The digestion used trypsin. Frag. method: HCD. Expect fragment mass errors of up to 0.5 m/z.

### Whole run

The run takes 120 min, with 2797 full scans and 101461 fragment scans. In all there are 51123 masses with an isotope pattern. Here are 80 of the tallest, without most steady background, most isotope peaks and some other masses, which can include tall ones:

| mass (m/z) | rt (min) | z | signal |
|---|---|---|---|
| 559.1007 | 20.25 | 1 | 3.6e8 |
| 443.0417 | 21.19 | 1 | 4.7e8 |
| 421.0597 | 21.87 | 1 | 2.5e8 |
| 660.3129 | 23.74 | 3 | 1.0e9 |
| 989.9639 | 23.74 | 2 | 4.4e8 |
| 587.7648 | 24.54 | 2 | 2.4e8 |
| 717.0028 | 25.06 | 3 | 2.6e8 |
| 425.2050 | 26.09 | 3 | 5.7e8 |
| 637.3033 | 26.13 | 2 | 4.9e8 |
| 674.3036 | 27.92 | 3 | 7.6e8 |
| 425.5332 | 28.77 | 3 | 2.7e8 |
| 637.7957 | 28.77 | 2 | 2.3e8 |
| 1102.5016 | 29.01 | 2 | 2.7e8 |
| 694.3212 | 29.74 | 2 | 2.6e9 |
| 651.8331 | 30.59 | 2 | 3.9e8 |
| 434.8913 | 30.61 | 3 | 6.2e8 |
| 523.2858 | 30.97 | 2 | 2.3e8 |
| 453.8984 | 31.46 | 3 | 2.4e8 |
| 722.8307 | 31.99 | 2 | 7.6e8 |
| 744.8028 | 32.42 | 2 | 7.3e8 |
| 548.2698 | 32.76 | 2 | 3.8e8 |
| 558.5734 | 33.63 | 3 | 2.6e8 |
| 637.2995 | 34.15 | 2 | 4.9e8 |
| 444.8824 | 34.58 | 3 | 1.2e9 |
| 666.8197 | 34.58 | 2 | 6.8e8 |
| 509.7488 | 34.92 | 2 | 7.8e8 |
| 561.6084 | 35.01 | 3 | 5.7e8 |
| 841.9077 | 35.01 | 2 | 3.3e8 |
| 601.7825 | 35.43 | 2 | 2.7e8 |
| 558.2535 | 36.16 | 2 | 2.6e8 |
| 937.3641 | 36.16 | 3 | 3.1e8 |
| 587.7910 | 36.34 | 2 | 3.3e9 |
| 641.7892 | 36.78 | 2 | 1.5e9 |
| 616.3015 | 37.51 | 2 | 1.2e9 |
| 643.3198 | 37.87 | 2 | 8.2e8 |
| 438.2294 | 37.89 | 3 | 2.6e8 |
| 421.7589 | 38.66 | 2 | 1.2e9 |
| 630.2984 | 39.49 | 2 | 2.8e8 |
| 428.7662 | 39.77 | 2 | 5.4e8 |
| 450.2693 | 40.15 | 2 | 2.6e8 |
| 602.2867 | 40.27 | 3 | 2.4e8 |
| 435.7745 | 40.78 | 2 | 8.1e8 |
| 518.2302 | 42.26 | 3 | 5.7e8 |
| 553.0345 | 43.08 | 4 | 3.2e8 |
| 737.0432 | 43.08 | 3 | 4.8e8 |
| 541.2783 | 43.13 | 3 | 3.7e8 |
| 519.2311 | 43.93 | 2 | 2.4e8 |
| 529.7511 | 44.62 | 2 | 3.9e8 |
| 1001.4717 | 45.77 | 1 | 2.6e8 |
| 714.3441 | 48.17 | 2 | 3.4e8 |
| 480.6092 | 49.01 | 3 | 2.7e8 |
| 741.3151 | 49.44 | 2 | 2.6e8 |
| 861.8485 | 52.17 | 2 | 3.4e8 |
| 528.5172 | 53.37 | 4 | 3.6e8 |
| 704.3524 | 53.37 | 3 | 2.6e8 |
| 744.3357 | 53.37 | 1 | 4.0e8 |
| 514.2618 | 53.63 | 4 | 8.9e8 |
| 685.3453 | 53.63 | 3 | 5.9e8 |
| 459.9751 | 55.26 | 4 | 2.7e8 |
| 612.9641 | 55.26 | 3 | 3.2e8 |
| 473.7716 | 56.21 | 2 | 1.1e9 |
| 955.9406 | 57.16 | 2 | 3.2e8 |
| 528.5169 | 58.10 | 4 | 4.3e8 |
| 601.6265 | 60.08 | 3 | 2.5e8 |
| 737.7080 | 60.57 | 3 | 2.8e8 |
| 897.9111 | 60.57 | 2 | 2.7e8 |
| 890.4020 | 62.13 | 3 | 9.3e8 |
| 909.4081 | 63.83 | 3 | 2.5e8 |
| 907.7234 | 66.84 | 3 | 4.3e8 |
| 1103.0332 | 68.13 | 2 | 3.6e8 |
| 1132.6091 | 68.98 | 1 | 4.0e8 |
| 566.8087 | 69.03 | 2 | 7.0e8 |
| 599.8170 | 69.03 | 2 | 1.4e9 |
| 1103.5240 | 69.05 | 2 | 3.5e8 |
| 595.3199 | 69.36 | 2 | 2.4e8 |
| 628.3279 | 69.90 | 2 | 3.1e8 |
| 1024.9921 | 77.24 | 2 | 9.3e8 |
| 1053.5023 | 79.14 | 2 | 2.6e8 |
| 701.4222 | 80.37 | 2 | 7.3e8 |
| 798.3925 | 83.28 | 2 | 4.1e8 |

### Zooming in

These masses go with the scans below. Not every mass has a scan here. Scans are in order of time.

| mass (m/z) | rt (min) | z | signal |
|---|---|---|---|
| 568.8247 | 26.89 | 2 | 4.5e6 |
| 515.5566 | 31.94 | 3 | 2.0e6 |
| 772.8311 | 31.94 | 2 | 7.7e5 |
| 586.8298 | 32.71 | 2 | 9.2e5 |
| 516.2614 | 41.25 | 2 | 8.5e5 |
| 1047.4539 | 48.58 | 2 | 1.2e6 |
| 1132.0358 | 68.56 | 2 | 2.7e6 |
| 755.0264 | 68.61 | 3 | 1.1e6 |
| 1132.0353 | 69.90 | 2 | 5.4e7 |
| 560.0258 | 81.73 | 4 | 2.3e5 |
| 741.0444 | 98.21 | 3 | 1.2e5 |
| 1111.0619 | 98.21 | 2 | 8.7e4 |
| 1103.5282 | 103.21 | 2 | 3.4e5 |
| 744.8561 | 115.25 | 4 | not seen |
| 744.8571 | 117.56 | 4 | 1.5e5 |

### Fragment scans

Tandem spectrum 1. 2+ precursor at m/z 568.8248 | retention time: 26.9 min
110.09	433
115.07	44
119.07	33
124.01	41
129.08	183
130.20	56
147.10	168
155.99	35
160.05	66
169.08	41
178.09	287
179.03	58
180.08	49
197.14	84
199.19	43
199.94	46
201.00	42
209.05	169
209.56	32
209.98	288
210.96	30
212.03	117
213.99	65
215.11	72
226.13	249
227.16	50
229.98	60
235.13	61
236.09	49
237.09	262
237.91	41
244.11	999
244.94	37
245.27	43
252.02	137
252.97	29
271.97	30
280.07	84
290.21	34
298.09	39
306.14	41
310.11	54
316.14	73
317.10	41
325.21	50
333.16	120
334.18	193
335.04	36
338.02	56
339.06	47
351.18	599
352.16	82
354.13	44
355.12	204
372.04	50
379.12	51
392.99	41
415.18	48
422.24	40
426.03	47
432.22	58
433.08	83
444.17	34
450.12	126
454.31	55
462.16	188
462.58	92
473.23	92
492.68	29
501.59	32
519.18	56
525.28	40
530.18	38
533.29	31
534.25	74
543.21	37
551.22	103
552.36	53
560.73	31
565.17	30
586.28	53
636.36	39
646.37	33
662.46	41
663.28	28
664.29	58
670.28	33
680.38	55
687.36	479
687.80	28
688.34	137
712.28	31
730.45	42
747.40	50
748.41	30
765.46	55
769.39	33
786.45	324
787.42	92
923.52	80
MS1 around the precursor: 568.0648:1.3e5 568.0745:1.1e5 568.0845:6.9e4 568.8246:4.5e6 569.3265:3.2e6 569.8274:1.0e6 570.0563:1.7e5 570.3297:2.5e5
Candidates, best first:
- VNHVTLTQPK, 99%
Peak identities: 244.11 is y2, 351.18 is b3, 687.36 is y6, 110.09 is Imm-H, 786.45 is y7, 226.13 is y2-H2O, 355.12 is y3-NH3, 334.18 is b3-NH3, 462.16 is y8 2+, 129.08 is y1-H2O, 147.10 is y1, 450.12 is b4, 333.16 is b3-H2O, 551.22 is b5, 787.42 is y7 isotope, 473.23 is y4, 197.14 is b2-NH3, 433.08 is b4-NH3, 352.16 is b3 isotope, 923.52 is y8, 534.25 is b5-NH3, 213.99 is b2, 432.22 is b4-H2O, 664.29 is b6, 765.46 is b7, 586.28 is y5, 747.40 is b7-H2O, 354.13 is y3-H2O, 422.24 is a4, 646.37 is b6-H2O, 769.39 is y7-NH3, 533.29 is b5-H2O

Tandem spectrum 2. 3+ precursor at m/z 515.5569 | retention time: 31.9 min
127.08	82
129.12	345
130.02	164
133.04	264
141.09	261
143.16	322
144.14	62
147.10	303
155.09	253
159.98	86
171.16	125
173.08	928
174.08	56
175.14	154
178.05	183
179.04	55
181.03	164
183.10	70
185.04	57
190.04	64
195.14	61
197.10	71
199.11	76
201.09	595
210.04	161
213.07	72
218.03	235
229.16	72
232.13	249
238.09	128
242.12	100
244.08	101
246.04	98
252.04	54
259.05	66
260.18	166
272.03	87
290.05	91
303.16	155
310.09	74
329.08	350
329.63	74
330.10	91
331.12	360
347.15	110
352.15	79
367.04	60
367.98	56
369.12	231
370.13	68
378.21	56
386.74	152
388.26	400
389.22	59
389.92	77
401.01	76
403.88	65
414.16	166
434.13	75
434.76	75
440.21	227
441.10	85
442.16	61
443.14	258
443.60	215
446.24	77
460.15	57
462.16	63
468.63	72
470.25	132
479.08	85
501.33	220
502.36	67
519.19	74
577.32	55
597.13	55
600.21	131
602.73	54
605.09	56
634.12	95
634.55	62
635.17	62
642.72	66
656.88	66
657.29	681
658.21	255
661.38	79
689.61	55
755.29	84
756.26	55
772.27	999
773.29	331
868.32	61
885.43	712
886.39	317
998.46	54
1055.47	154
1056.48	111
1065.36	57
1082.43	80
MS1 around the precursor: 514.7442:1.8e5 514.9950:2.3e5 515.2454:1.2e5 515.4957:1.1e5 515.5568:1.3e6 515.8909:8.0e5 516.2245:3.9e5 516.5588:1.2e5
Candidates, best first:
- AEEC(cam)GILDGC(cam)AHGR, 99%
Peak identities: 772.27 is y7, 173.08 is a2, 885.43 is y8, 657.29 is y6, 201.09 is b2, 329.08 is y6 2+, 886.39 is y8 isotope, 443.14 is y8 2+, 658.21 is y6 isotope, 232.13 is y2, 369.12 is y3, 440.21 is y4, 1055.47 is y10, 175.14 is y1, 386.74 is y7 2+, 600.21 is y5, 1056.48 is y10 isotope, 441.10 is y4 isotope, 755.29 is b7-H2O or y7-NH3, 352.15 is y3-NH3, 183.10 is b2-H2O, 370.13 is y3 isotope, 462.16 is a4, 868.32 is y8-NH3, 998.46 is y9

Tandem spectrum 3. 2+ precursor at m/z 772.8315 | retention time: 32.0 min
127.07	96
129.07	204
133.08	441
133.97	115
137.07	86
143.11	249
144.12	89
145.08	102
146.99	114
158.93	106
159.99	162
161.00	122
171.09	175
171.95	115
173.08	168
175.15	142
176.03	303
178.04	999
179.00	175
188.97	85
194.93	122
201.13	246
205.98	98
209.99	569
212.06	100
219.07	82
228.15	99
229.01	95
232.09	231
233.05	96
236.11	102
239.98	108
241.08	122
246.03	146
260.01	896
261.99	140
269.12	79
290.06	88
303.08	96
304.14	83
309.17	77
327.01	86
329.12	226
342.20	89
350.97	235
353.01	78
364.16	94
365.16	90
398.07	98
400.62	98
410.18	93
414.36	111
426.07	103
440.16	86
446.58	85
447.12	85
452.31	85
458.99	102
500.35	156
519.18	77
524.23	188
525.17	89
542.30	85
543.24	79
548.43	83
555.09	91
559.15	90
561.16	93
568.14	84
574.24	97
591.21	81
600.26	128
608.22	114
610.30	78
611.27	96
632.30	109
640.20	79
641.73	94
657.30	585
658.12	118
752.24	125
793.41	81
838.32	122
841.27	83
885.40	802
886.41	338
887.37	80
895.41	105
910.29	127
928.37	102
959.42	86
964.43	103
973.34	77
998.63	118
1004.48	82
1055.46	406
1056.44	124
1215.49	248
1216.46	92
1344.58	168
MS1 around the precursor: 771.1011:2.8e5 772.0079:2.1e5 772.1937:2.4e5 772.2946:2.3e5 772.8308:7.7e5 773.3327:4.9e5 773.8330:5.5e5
Same neutral mass as scan 2, in a different charge state and at about the same time. The peaks in common include that scan's y1, y2, y4, y5, y6, y8, y9 and y10.
Candidates, best first:
- AEEC(cam)GILDGC(cam)AHGR, 99%
Peak identities: 885.40 is y8, 657.30 is y6, 1055.46 is y10, 886.41 is y8 isotope, 1215.49 is y11, 201.13 is b2, 232.09 is y2, 1344.58 is y12, 173.08 is a2, 175.15 is y1, 600.26 is y5, 1056.44 is y10 isotope, 658.12 is y6 isotope, 998.63 is y9, 608.22 is y11 2+, 632.30 is a6, 1216.46 is y11 isotope, 440.16 is y4, 640.20 is y6-NH3, 519.18 is a5

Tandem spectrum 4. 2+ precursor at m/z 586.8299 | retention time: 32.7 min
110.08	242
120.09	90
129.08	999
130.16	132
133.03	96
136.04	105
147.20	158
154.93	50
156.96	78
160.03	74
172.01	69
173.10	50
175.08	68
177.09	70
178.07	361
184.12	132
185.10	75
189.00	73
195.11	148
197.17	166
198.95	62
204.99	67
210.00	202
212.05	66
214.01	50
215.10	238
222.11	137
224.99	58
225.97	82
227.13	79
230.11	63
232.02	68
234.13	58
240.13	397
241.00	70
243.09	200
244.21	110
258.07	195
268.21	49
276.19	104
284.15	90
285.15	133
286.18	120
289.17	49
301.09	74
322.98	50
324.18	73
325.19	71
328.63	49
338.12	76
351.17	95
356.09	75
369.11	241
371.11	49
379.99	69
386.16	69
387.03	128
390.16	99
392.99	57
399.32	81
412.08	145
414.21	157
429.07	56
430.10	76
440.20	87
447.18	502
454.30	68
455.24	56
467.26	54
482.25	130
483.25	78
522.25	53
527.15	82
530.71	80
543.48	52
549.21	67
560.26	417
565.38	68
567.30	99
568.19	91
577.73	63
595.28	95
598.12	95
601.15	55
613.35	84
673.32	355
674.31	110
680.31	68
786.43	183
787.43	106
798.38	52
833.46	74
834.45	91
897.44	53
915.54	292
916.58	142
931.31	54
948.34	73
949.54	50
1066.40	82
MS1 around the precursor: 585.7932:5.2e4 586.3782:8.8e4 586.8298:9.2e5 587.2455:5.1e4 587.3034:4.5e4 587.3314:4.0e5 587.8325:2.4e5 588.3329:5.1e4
Candidates, best first:
- EKELLIGNEK, 99%
Peak identities: 129.08 is y1-H2O, 447.18 is y4, 560.26 is y5, 240.13 is b2-H2O, 673.32 is y6, 915.54 is y8, 369.11 is b3-H2O, 258.07 is b2, 786.43 is y7, 147.20 is y1, 916.58 is y8 isotope, 482.25 is b4-H2O, 387.03 is b3, 674.31 is y6 isotope, 787.43 is y7 isotope, 276.19 is y2, 390.16 is y3, 595.28 is b5-H2O, 613.35 is b5, 230.11 is a2, 522.25 is y9 2+

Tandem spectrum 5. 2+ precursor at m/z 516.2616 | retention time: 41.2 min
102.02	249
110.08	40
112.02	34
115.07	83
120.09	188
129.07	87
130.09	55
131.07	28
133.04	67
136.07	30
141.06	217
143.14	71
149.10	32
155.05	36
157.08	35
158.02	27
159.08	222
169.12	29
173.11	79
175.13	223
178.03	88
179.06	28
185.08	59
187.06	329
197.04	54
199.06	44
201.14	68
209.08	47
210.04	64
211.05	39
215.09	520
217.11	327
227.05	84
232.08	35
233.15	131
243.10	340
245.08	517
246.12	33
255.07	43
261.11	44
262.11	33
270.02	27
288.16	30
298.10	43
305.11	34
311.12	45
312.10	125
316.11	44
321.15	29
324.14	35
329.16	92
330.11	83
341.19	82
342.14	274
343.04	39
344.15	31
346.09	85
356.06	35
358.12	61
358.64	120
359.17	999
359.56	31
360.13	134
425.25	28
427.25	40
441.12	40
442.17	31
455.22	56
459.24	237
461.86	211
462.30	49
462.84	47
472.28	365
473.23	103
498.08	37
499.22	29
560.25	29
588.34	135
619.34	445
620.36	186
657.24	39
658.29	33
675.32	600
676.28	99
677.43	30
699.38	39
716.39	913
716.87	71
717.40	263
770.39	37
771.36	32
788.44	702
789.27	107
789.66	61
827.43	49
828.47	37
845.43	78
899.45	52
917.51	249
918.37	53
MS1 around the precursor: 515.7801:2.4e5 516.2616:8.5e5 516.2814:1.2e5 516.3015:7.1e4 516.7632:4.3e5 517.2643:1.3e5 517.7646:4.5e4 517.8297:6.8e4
Candidates, best first:
- ADEPFIPSR, 99%
Peak identities: 359.17 is y3, 716.39 is y6, 245.08 is y2-NH3, 619.34 is y5, 472.28 is y4, 187.06 is b2, 342.14 is y3-NH3, 175.13 is y1, 159.08 is a2, 120.09 is Imm-F, 620.36 is y5 isotope, 358.64 is y6 2+, 473.23 is y4 isotope, 341.19 is y3-H2O, 845.43 is y7, 455.22 is y4-NH3, 827.43 is y7-H2O, 316.11 is b3, 298.10 is b3-H2O, 699.38 is y6-NH3, 770.39 is b7, 157.08 is y1-H2O, 262.11 is y2, 288.16 is a3, 560.25 is b5, 169.12 is b2-H2O

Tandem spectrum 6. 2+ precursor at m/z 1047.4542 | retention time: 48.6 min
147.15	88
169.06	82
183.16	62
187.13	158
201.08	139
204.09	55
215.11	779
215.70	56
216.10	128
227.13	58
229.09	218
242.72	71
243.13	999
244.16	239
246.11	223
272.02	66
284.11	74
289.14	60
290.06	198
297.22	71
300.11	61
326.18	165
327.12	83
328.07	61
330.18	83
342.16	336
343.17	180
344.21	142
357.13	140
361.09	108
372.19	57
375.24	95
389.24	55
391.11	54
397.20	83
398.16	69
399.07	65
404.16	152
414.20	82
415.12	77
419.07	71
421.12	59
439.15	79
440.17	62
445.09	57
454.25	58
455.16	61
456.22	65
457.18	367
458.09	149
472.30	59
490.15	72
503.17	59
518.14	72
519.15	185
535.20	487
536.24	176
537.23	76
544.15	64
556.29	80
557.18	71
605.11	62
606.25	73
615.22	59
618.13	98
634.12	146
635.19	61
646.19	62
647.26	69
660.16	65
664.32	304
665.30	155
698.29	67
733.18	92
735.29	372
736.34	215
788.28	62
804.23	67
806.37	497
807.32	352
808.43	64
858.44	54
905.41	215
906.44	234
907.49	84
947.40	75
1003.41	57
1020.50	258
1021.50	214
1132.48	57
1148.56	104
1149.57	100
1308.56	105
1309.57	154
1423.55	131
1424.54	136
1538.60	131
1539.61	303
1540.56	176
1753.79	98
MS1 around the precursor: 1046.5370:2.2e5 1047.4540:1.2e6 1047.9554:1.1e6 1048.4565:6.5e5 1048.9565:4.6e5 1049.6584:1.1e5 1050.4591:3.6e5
Candidates, best first:
- LEVDVDDC(cam)QDVAAEC(cam)EVK, 99%
Peak identities: 243.13 is b2, 215.11 is a2, 806.37 is y7, 535.20 is y4, 735.29 is y6, 457.18 is b4, 342.16 is b3, 664.32 is y5, 1020.50 is y9, 246.11 is y2, 229.09 is y2-NH3, 736.34 is y6 isotope, 905.41 is y8, 1021.50 is y9 isotope, 536.24 is y4 isotope, 665.30 is y5 isotope, 458.09 is b4 isotope, 357.13 is y3-H2O, 1424.54 is y12 isotope, 1423.55 is y12, 1538.60 is y13, 1308.56 is y11, 1148.56 is y10, 375.24 is y3, 147.15 is y1, 556.29 is b5, 439.15 is b4-H2O, 518.14 is y4-NH3, 647.26 is y5-NH3, 788.28 is y7-H2O, 1003.41 is y9-NH3

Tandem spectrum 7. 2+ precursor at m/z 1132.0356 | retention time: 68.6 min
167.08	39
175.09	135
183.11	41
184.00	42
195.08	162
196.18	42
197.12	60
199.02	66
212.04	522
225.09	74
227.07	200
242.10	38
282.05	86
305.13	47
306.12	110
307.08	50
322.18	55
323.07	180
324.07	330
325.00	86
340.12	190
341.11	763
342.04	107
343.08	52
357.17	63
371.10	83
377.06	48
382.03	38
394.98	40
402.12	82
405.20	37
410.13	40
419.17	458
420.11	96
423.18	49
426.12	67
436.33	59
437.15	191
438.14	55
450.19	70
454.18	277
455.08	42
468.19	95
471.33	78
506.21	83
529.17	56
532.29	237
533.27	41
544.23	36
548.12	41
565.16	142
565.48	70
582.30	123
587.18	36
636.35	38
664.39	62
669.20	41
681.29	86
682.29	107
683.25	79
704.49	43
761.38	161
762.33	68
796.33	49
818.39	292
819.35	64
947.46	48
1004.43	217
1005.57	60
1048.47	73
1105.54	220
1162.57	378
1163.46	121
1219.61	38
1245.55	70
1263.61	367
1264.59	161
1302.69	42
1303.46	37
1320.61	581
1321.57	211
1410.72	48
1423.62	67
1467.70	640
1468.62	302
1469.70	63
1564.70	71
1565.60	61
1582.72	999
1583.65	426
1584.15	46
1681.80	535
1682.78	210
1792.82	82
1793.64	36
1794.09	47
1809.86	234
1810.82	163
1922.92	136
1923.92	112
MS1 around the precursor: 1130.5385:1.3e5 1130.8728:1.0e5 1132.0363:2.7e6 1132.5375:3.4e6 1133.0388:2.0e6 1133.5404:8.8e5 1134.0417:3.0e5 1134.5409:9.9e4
Candidates, best first:
- NPELQVDFGTGTGEGGD(cam)IPFR, 90%
Peak identities: 1582.72 is y15, 341.11 is b3, 1467.70 is y14, 1320.61 is y13, 1681.80 is y16, 212.04 is b2, 419.17 is y3, 1583.65 is y15 isotope, 1162.57 is y11, 1263.61 is y12, 324.07 is b3-NH3, 1468.62 is y14 isotope, 818.39 is y7, 454.18 is b4, 532.29 is y4, 1809.86 is y17, 1105.54 is y10, 1004.43 is y9, 1321.57 is y13 isotope, 1682.78 is y16 isotope, 437.15 is b4-NH3, 323.07 is b3-H2O, 1810.82 is y17 isotope, 195.08 is b2-NH3, 761.38 is y6, 1264.59 is y12 isotope, 565.16 is b5-NH3, 1922.92 is y18, 175.09 is y1, 582.30 is b5, 1163.46 is y11 isotope, 1923.92 is y18 isotope, 420.11 is y3 isotope, 681.29 is b6, 402.12 is y3-NH3, 1792.82 is y17-NH3, 1564.70 is y15-H2O, 1245.55 is y12-H2O, 762.33 is y6 isotope, 819.35 is y7 isotope, 664.39 is b6-NH3, 1005.57 is y9 isotope, 436.33 is b4-H2O, 438.14 is b4-NH3 isotope, 322.18 is y2, 796.33 is b7, 947.46 is y8, 305.13 is y2-NH3, 704.49 is y5, 1302.69 is y13-H2O, 184.00 is a2, 455.08 is b4 isotope, 533.27 is y4 isotope, 544.23 is y10-H2O 2+, 1793.64 is y17-NH3 isotope

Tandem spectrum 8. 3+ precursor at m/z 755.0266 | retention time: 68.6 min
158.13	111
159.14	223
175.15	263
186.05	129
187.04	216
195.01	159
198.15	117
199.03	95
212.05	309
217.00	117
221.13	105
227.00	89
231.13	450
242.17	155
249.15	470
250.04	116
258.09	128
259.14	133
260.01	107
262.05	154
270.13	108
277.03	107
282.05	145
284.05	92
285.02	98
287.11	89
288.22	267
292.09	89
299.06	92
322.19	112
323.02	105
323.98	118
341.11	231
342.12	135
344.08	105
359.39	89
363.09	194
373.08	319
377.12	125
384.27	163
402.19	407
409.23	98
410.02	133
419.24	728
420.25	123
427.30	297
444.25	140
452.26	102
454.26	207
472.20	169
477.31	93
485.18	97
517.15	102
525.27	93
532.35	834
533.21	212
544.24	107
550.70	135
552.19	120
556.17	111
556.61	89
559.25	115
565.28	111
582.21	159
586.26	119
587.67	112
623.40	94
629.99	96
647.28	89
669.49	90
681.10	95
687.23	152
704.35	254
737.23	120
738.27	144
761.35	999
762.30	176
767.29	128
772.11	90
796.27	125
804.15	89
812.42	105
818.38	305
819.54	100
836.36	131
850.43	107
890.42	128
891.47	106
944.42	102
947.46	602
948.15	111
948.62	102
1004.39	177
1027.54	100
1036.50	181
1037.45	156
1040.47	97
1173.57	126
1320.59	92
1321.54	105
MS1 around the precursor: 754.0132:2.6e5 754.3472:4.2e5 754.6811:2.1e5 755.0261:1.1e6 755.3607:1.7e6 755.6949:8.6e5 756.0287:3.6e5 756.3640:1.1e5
Candidates, best first:
- NPELQVD(cam)FGTGTGEGGDIPFR, 25%
- NPELQVDFGTGTGEGGD(cam)IPFR, 25%
- NPELQVDFGTGTGE(cam)GGDIPFR, 15%
The fragments leave the site open.
Peak identities for the leading candidate: 761.35 is y7, 532.35 is y4, 419.24 is y3, 947.46 is y9, 402.19 is y3-NH3, 212.05 is b2, 175.15 is y1, 704.35 is y6, 341.11 is b3, 533.21 is y4 isotope, 454.26 is b4, 762.30 is y7 isotope, 582.21 is b5, 836.36 is b7-NH3, 890.42 is y8, 420.25 is y3 isotope, 322.19 is y2, 565.28 is b5-NH3, 158.13 is y1-NH3, 1040.47 is b9-NH3, 647.28 is y5

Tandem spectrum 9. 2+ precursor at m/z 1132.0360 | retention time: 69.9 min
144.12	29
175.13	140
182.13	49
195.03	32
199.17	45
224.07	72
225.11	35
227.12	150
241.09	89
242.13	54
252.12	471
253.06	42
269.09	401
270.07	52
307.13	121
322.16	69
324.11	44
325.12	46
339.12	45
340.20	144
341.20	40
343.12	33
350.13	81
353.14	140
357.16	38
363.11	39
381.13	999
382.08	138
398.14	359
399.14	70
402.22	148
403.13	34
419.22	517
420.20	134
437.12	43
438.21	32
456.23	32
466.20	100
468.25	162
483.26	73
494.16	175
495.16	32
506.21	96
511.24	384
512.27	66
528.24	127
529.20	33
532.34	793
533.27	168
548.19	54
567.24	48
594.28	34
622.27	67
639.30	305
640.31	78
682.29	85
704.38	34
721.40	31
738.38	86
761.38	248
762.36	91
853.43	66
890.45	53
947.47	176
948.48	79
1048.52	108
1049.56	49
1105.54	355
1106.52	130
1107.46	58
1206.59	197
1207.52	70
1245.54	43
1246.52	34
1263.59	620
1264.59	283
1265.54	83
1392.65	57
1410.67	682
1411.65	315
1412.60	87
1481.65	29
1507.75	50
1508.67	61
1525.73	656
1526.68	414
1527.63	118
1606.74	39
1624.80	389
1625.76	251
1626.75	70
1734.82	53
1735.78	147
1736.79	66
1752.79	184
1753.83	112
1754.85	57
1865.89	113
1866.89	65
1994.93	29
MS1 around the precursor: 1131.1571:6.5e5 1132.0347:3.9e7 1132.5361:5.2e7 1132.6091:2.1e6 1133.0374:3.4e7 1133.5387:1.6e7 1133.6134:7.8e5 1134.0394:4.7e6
The same precursor as scan 7. A modification may sit on another residue here, which would move the fragments between the two sites. The peaks in common include that scan's y1, y2, y3 and y4.
Candidates, best first:
- (cam)-NPELQVDFGTGTGEGGDIPFR, 55%
Peak identities: 381.13 is b3-NH3, 532.34 is y4, 1410.67 is y14, 1525.73 is y15, 1263.59 is y13, 419.22 is y3, 252.12 is b2-NH3, 1526.68 is y15 isotope, 269.09 is b2, 1624.80 is y16, 511.24 is b4, 398.14 is b3, 1105.54 is y11, 1411.65 is y14 isotope, 639.30 is b5, 1264.59 is y13 isotope, 1625.76 is y16 isotope, 761.38 is y7, 1206.59 is y12, 1752.79 is y17, 947.47 is y9, 494.16 is b4-NH3, 533.27 is y4 isotope, 402.22 is y3-NH3, 1735.78 is y17-NH3, 175.13 is y1, 382.08 is b3-NH3 isotope, 420.20 is y3 isotope, 1106.52 is y11 isotope, 1865.89 is y18, 1753.83 is y17 isotope, 1048.52 is y10, 762.36 is y7 isotope, 241.09 is a2, 738.38 is b6, 948.48 is y9 isotope, 640.31 is b5 isotope, 483.26 is a4, 1207.52 is y12 isotope, 399.14 is b3 isotope, 322.16 is y2, 622.27 is b5-NH3, 512.27 is b4 isotope, 1736.79 is y17-NH3 isotope, 853.43 is b7, 1866.89 is y18 isotope, 1508.67 is y15-NH3, 1392.65 is y14-H2O, 1734.82 is y17-H2O, 890.45 is y8, 1507.75 is y15-H2O, 1049.56 is y10 isotope, 1245.54 is y13-H2O, 1606.74 is y16-H2O, 403.13 is y3-NH3 isotope, 704.38 is y6, 495.16 is b4-NH3 isotope, 721.40 is b6-NH3, 1994.93 is y19, 144.12 is a1

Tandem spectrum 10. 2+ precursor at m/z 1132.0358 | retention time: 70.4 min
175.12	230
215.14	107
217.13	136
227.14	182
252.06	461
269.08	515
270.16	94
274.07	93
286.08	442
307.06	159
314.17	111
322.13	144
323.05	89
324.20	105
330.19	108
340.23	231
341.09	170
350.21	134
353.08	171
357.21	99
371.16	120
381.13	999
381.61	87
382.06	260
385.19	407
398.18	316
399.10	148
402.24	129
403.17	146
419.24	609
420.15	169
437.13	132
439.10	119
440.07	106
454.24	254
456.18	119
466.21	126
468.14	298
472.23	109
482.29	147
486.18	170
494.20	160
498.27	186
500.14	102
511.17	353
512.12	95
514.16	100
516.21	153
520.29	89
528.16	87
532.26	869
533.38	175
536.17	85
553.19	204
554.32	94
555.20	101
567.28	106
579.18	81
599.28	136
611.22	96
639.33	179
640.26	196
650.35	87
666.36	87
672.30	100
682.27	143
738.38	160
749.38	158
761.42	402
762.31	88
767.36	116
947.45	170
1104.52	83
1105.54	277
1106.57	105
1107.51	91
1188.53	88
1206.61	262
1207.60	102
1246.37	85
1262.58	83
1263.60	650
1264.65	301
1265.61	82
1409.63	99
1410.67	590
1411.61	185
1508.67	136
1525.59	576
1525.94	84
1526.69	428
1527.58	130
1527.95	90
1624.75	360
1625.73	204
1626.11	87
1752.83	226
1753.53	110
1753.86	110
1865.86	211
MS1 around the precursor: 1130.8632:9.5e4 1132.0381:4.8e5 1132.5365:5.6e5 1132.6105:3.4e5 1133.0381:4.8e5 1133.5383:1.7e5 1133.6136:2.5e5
The same precursor as scan 7, but 2 min later. A modification may sit on another residue here, which would move the fragments between the two sites. Recurring here: that scan's y1, y2, y3 and y4.
Candidates, best first:
- (cam)-NPELQVDFGTGTGEGGDIPFR, 55%
Peak identities: 381.13 is b3-NH3, 532.26 is y4, 1263.60 is y13, 419.24 is y3, 1410.67 is y14, 1525.59 is y15, 269.08 is b2, 252.06 is b2-NH3, 761.42 is y7, 1624.75 is y16, 511.17 is b4, 398.18 is b3, 1264.65 is y13 isotope, 1105.54 is y11, 1206.61 is y12, 175.12 is y1, 1752.83 is y17, 1865.86 is y18, 1625.73 is y16 isotope, 1411.61 is y14 isotope, 639.33 is b5, 533.38 is y4 isotope, 947.45 is y9, 420.15 is y3 isotope, 494.20 is b4-NH3, 738.38 is b6, 322.13 is y2, 1508.67 is y15-NH3, 402.24 is y3-NH3, 1106.57 is y11 isotope, 1207.60 is y12 isotope, 611.22 is a5, 512.12 is b4 isotope, 762.31 is y7 isotope, 1188.53 is y12-H2O

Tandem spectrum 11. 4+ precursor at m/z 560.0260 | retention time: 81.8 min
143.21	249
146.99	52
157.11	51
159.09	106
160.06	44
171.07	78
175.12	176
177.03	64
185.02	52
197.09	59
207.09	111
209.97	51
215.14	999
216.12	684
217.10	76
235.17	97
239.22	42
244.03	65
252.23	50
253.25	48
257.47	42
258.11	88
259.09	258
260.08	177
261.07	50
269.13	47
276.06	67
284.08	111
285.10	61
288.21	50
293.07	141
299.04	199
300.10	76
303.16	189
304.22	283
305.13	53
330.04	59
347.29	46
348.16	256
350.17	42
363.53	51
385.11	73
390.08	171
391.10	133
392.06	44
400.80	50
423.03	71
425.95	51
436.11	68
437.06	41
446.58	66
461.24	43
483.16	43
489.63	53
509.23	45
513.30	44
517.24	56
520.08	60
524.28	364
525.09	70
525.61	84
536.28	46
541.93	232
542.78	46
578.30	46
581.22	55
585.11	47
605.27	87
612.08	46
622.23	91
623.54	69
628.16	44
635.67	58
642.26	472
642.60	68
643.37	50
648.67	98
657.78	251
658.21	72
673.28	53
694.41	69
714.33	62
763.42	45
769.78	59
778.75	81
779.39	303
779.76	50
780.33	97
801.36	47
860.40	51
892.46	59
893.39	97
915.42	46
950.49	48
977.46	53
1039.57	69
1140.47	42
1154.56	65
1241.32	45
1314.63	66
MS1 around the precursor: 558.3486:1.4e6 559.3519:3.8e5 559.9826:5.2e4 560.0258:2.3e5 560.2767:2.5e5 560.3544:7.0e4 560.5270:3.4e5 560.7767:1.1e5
Candidates, best first:
- GILAYYEIC(cam)DFLHGATTHR, 98%
Peak identities: 642.26 is y6, 779.39 is y7, 657.78 is y11 2+, 175.12 is y1, 390.08 is y7 2+, 293.07 is y5 2+, 284.08 is b3, 207.09 is y3 2+, 648.67 is y11-H2O 2+, 258.11 is y4 2+, 778.75 is y13 2+, 171.07 is b2, 1039.57 is y9, 1314.63 is y11, 1154.56 is y10, 714.33 is y12 2+, 892.46 is y8, 977.46 is y16 2+, 860.40 is y14 2+

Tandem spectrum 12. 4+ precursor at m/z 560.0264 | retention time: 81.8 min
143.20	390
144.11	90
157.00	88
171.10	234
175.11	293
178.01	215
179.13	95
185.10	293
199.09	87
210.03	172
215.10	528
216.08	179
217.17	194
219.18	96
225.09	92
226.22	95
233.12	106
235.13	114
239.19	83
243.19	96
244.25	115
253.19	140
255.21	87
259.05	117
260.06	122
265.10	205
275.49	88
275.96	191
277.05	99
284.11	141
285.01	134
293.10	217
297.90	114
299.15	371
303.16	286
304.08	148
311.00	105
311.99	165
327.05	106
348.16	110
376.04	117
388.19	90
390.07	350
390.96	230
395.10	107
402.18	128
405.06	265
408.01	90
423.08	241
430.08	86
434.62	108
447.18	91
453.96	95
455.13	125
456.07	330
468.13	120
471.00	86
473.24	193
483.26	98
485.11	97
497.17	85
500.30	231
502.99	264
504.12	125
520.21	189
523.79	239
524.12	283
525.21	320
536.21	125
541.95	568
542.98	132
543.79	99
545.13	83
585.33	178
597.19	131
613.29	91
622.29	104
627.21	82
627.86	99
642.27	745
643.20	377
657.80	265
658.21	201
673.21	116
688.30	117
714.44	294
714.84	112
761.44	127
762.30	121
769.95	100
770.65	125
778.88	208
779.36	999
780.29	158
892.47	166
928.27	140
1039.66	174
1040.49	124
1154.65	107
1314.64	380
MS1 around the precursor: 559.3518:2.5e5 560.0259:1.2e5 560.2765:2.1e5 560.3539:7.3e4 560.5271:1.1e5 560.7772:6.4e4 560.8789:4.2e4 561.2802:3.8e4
Same precursor as scan 11 and at about the same time. Shared peaks include that scan's y7, y7 2+, y8, y10, y11, y11 2+, y12 2+ and y13 2+.
Candidates, best first:
- GILAYYEIC(cam)DFLHGATTHR, 99%
Peak identities: 779.36 is y7, 642.27 is y6, 541.95 is b9 2+, 143.20 is a2, 1314.64 is y11, 643.20 is y6 isotope, 390.07 is y7 2+, 714.44 is y12 2+, 175.11 is y1, 657.80 is y11 2+, 171.10 is b2, 500.30 is b5-H2O, 778.88 is y13 2+, 585.33 is y5, 892.47 is y8, 780.29 is y7 isotope, 284.11 is b3, 673.21 is b11 2+, 1154.65 is y10

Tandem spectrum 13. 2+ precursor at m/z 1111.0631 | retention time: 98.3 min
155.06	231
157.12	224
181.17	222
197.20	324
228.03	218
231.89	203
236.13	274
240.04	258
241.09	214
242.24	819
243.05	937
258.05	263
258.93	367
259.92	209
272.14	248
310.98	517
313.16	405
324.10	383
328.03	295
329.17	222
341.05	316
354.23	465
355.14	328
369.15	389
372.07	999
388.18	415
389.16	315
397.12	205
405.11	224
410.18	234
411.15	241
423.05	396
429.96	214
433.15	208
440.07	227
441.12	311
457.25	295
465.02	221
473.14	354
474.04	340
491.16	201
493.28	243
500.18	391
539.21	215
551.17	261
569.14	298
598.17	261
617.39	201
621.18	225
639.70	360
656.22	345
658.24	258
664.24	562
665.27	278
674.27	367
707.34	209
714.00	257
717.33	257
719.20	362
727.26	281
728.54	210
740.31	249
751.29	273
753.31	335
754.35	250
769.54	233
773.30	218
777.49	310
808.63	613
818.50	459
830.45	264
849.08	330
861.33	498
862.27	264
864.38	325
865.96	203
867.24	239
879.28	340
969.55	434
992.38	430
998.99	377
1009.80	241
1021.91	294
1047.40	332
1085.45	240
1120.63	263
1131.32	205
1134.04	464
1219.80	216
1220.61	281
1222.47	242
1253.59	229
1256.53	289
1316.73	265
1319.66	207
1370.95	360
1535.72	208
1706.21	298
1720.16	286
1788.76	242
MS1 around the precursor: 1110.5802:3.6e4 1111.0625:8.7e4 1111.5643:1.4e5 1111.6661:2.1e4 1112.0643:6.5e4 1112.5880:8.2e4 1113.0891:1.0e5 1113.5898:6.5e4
Candidates, best first:
- YC(cam)VQLSQIQAQISALEEQL, 99%
Peak identities: 664.24 is b5, 861.33 is b7-H2O, 992.38 is b8, 423.05 is b3, 324.10 is b2, 879.28 is b7, 665.27 is b5 isotope, 751.29 is b6, 1120.63 is b9, 551.17 is b4, 405.11 is b3-H2O, 1319.66 is b11

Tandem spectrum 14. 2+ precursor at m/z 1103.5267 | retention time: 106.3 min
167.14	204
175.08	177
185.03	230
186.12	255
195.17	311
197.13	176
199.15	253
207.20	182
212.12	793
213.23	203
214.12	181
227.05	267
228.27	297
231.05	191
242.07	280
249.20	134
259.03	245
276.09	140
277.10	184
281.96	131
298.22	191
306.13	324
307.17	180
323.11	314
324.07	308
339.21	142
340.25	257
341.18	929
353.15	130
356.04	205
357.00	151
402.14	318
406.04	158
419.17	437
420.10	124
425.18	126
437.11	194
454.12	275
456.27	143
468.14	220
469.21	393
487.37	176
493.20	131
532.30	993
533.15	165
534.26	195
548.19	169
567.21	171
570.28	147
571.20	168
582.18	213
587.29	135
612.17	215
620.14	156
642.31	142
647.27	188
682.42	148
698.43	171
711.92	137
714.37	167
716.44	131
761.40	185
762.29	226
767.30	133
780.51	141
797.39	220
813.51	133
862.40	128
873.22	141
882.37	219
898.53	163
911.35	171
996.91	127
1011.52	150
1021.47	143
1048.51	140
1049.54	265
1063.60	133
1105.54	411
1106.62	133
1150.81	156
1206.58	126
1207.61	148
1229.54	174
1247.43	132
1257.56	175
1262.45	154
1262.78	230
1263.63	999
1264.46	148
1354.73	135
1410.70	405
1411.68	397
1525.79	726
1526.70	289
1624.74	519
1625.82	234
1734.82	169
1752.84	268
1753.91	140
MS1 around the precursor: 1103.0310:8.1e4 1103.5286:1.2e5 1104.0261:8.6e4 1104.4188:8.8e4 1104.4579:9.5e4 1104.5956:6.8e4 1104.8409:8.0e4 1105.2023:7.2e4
Against scan 7, the neutral mass is about 57.02 Da lighter. The peaks in common include that scan's b2, b3, b4, b5, y1, y3 and y4. Moved by the same mass: that scan's y5 to 647.27, y7 to 761.40, y10 to 1048.51, y11 to 1105.54, y12 to 1206.58.
Candidates, best first:
- NPELQVDFGTGTGEGGDIPFR, 99%
Peak identities: 1263.63 is y13, 532.30 is y4, 341.18 is b3, 212.12 is b2, 1525.79 is y15, 1624.74 is y16, 419.17 is y3, 1105.54 is y11, 1410.70 is y14, 1411.68 is y14 isotope, 323.11 is b3-H2O, 195.17 is b2-NH3, 1526.70 is y15 isotope, 454.12 is b4, 1752.84 is y17, 1625.82 is y16 isotope, 582.18 is b5, 647.27 is y5, 761.40 is y7, 175.08 is y1, 1734.82 is y17-H2O, 533.15 is y4 isotope, 1264.46 is y13 isotope, 1048.51 is y10, 1753.91 is y17 isotope, 1106.62 is y11 isotope, 1206.58 is y12, 420.10 is y3 isotope

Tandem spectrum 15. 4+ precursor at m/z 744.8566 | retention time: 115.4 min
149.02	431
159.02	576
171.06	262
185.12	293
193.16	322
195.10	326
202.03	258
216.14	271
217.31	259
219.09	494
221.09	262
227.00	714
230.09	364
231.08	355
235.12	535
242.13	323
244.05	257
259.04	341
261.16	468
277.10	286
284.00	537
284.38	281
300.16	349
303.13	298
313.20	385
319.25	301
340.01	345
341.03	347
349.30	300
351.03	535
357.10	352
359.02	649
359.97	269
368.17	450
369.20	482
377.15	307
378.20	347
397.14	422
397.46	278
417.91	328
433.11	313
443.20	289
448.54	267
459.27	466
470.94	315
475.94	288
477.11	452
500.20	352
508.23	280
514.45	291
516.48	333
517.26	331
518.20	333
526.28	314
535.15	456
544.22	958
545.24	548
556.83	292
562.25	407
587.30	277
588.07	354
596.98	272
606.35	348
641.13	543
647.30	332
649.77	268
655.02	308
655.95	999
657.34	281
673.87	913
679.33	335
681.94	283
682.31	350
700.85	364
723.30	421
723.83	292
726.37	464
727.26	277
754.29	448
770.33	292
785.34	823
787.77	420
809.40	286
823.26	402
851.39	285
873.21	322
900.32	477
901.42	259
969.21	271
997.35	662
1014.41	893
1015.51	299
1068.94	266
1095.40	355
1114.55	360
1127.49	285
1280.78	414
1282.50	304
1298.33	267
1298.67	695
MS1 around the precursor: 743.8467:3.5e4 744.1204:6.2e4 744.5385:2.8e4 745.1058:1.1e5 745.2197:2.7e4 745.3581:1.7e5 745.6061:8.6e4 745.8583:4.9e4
Candidates, best first:
- SIRC(cam)NAHGTWEPPVPVC(cam)EKGC(cam)QAPPK isolated at M+1, 95%
Peak identities: 1014.41 is y9, 997.35 is b9, 159.02 is Imm-W, 754.29 is b13 2+, 357.10 is b3, 682.31 is y6-H2O, 341.03 is y3, 1282.50 is b22 2+, 1015.51 is y9 isotope, 443.20 is y8 2+, 1068.94 is y19 2+, 171.06 is y3 2+, 244.05 is y2

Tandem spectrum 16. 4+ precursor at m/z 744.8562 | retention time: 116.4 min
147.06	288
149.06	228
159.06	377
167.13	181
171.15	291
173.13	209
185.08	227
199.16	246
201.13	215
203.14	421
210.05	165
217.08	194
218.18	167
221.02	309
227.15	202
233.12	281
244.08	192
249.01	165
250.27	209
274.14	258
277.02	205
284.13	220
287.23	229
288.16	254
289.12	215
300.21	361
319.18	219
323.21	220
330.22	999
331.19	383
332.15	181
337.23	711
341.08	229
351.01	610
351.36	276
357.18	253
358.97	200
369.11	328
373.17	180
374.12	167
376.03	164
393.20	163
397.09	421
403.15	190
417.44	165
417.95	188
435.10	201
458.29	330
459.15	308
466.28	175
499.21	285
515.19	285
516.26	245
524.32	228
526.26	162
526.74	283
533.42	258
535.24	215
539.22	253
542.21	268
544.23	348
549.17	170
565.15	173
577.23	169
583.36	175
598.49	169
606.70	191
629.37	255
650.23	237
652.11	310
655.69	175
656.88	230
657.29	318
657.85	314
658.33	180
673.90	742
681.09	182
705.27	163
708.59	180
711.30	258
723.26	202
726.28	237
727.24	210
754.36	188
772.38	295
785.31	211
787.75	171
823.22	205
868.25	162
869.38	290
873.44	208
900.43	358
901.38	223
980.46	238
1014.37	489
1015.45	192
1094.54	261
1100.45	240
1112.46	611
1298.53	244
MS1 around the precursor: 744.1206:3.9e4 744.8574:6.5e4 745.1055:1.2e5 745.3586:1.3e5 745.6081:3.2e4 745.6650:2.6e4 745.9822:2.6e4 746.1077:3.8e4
Candidates, best first:
- SIRC(cam)NAHGTWEPPVPVC(cam)EKGC(cam)QAPPK isolated at M+1, 80%
- SIRC(cam)NAHGTWEPPVPVC(cam)EKGC(cam)Q(deam)APPK, 10%
The extra dalton could be deamidation or an isotope peak.
Peak identities for the leading candidate: 1014.37 is y9, 159.06 is Imm-W, 657.29 is b11 2+, 147.06 is y1, 499.21 is b4-H2O or b9 2+, 357.18 is b3, 980.46 is b9-NH3, 341.08 is y3, 323.21 is y3-H2O, 201.13 is b2, 173.13 is a2, 227.15 is y2-NH3, 1015.45 is y9 isotope, 244.08 is y2

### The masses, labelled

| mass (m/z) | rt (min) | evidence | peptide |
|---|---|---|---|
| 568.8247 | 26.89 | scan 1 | VNHVTLTQPK |
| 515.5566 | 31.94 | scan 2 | AEEC(cam)GILDGC(cam)AHGR |
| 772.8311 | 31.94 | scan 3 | AEEC(cam)GILDGC(cam)AHGR |
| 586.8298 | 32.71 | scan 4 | EKELLIGNEK |
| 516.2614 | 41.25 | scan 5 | ADEPFIPSR |
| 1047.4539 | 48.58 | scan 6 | LEVDVDDC(cam)QDVAAEC(cam)EVK |
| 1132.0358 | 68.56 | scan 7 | NPELQVDFGTGTGEGGD(cam)IPFR |
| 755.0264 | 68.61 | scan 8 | NPELQVD(cam)FGTGTGEGGDIPFR (only a guess) |
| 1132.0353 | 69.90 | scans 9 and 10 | (cam)-NPELQVDFGTGTGEGGDIPFR (uncertain) |
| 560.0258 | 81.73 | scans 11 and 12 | GILAYYEIC(cam)DFLHGATTHR |
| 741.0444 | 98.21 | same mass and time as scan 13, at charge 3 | YC(cam)VQLSQIQAQISALEEQL |
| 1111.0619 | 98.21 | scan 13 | YC(cam)VQLSQIQAQISALEEQL |
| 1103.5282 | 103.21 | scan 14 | NPELQVDFGTGTGEGGDIPFR |
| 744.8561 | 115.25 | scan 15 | SIRC(cam)NAHGTWEPPVPVC(cam)EKGC(cam)QAPPK isolated at M+1 |
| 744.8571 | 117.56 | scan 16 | SIRC(cam)NAHGTWEPPVPVC(cam)EKGC(cam)QAPPK isolated at M+1 (uncertain) |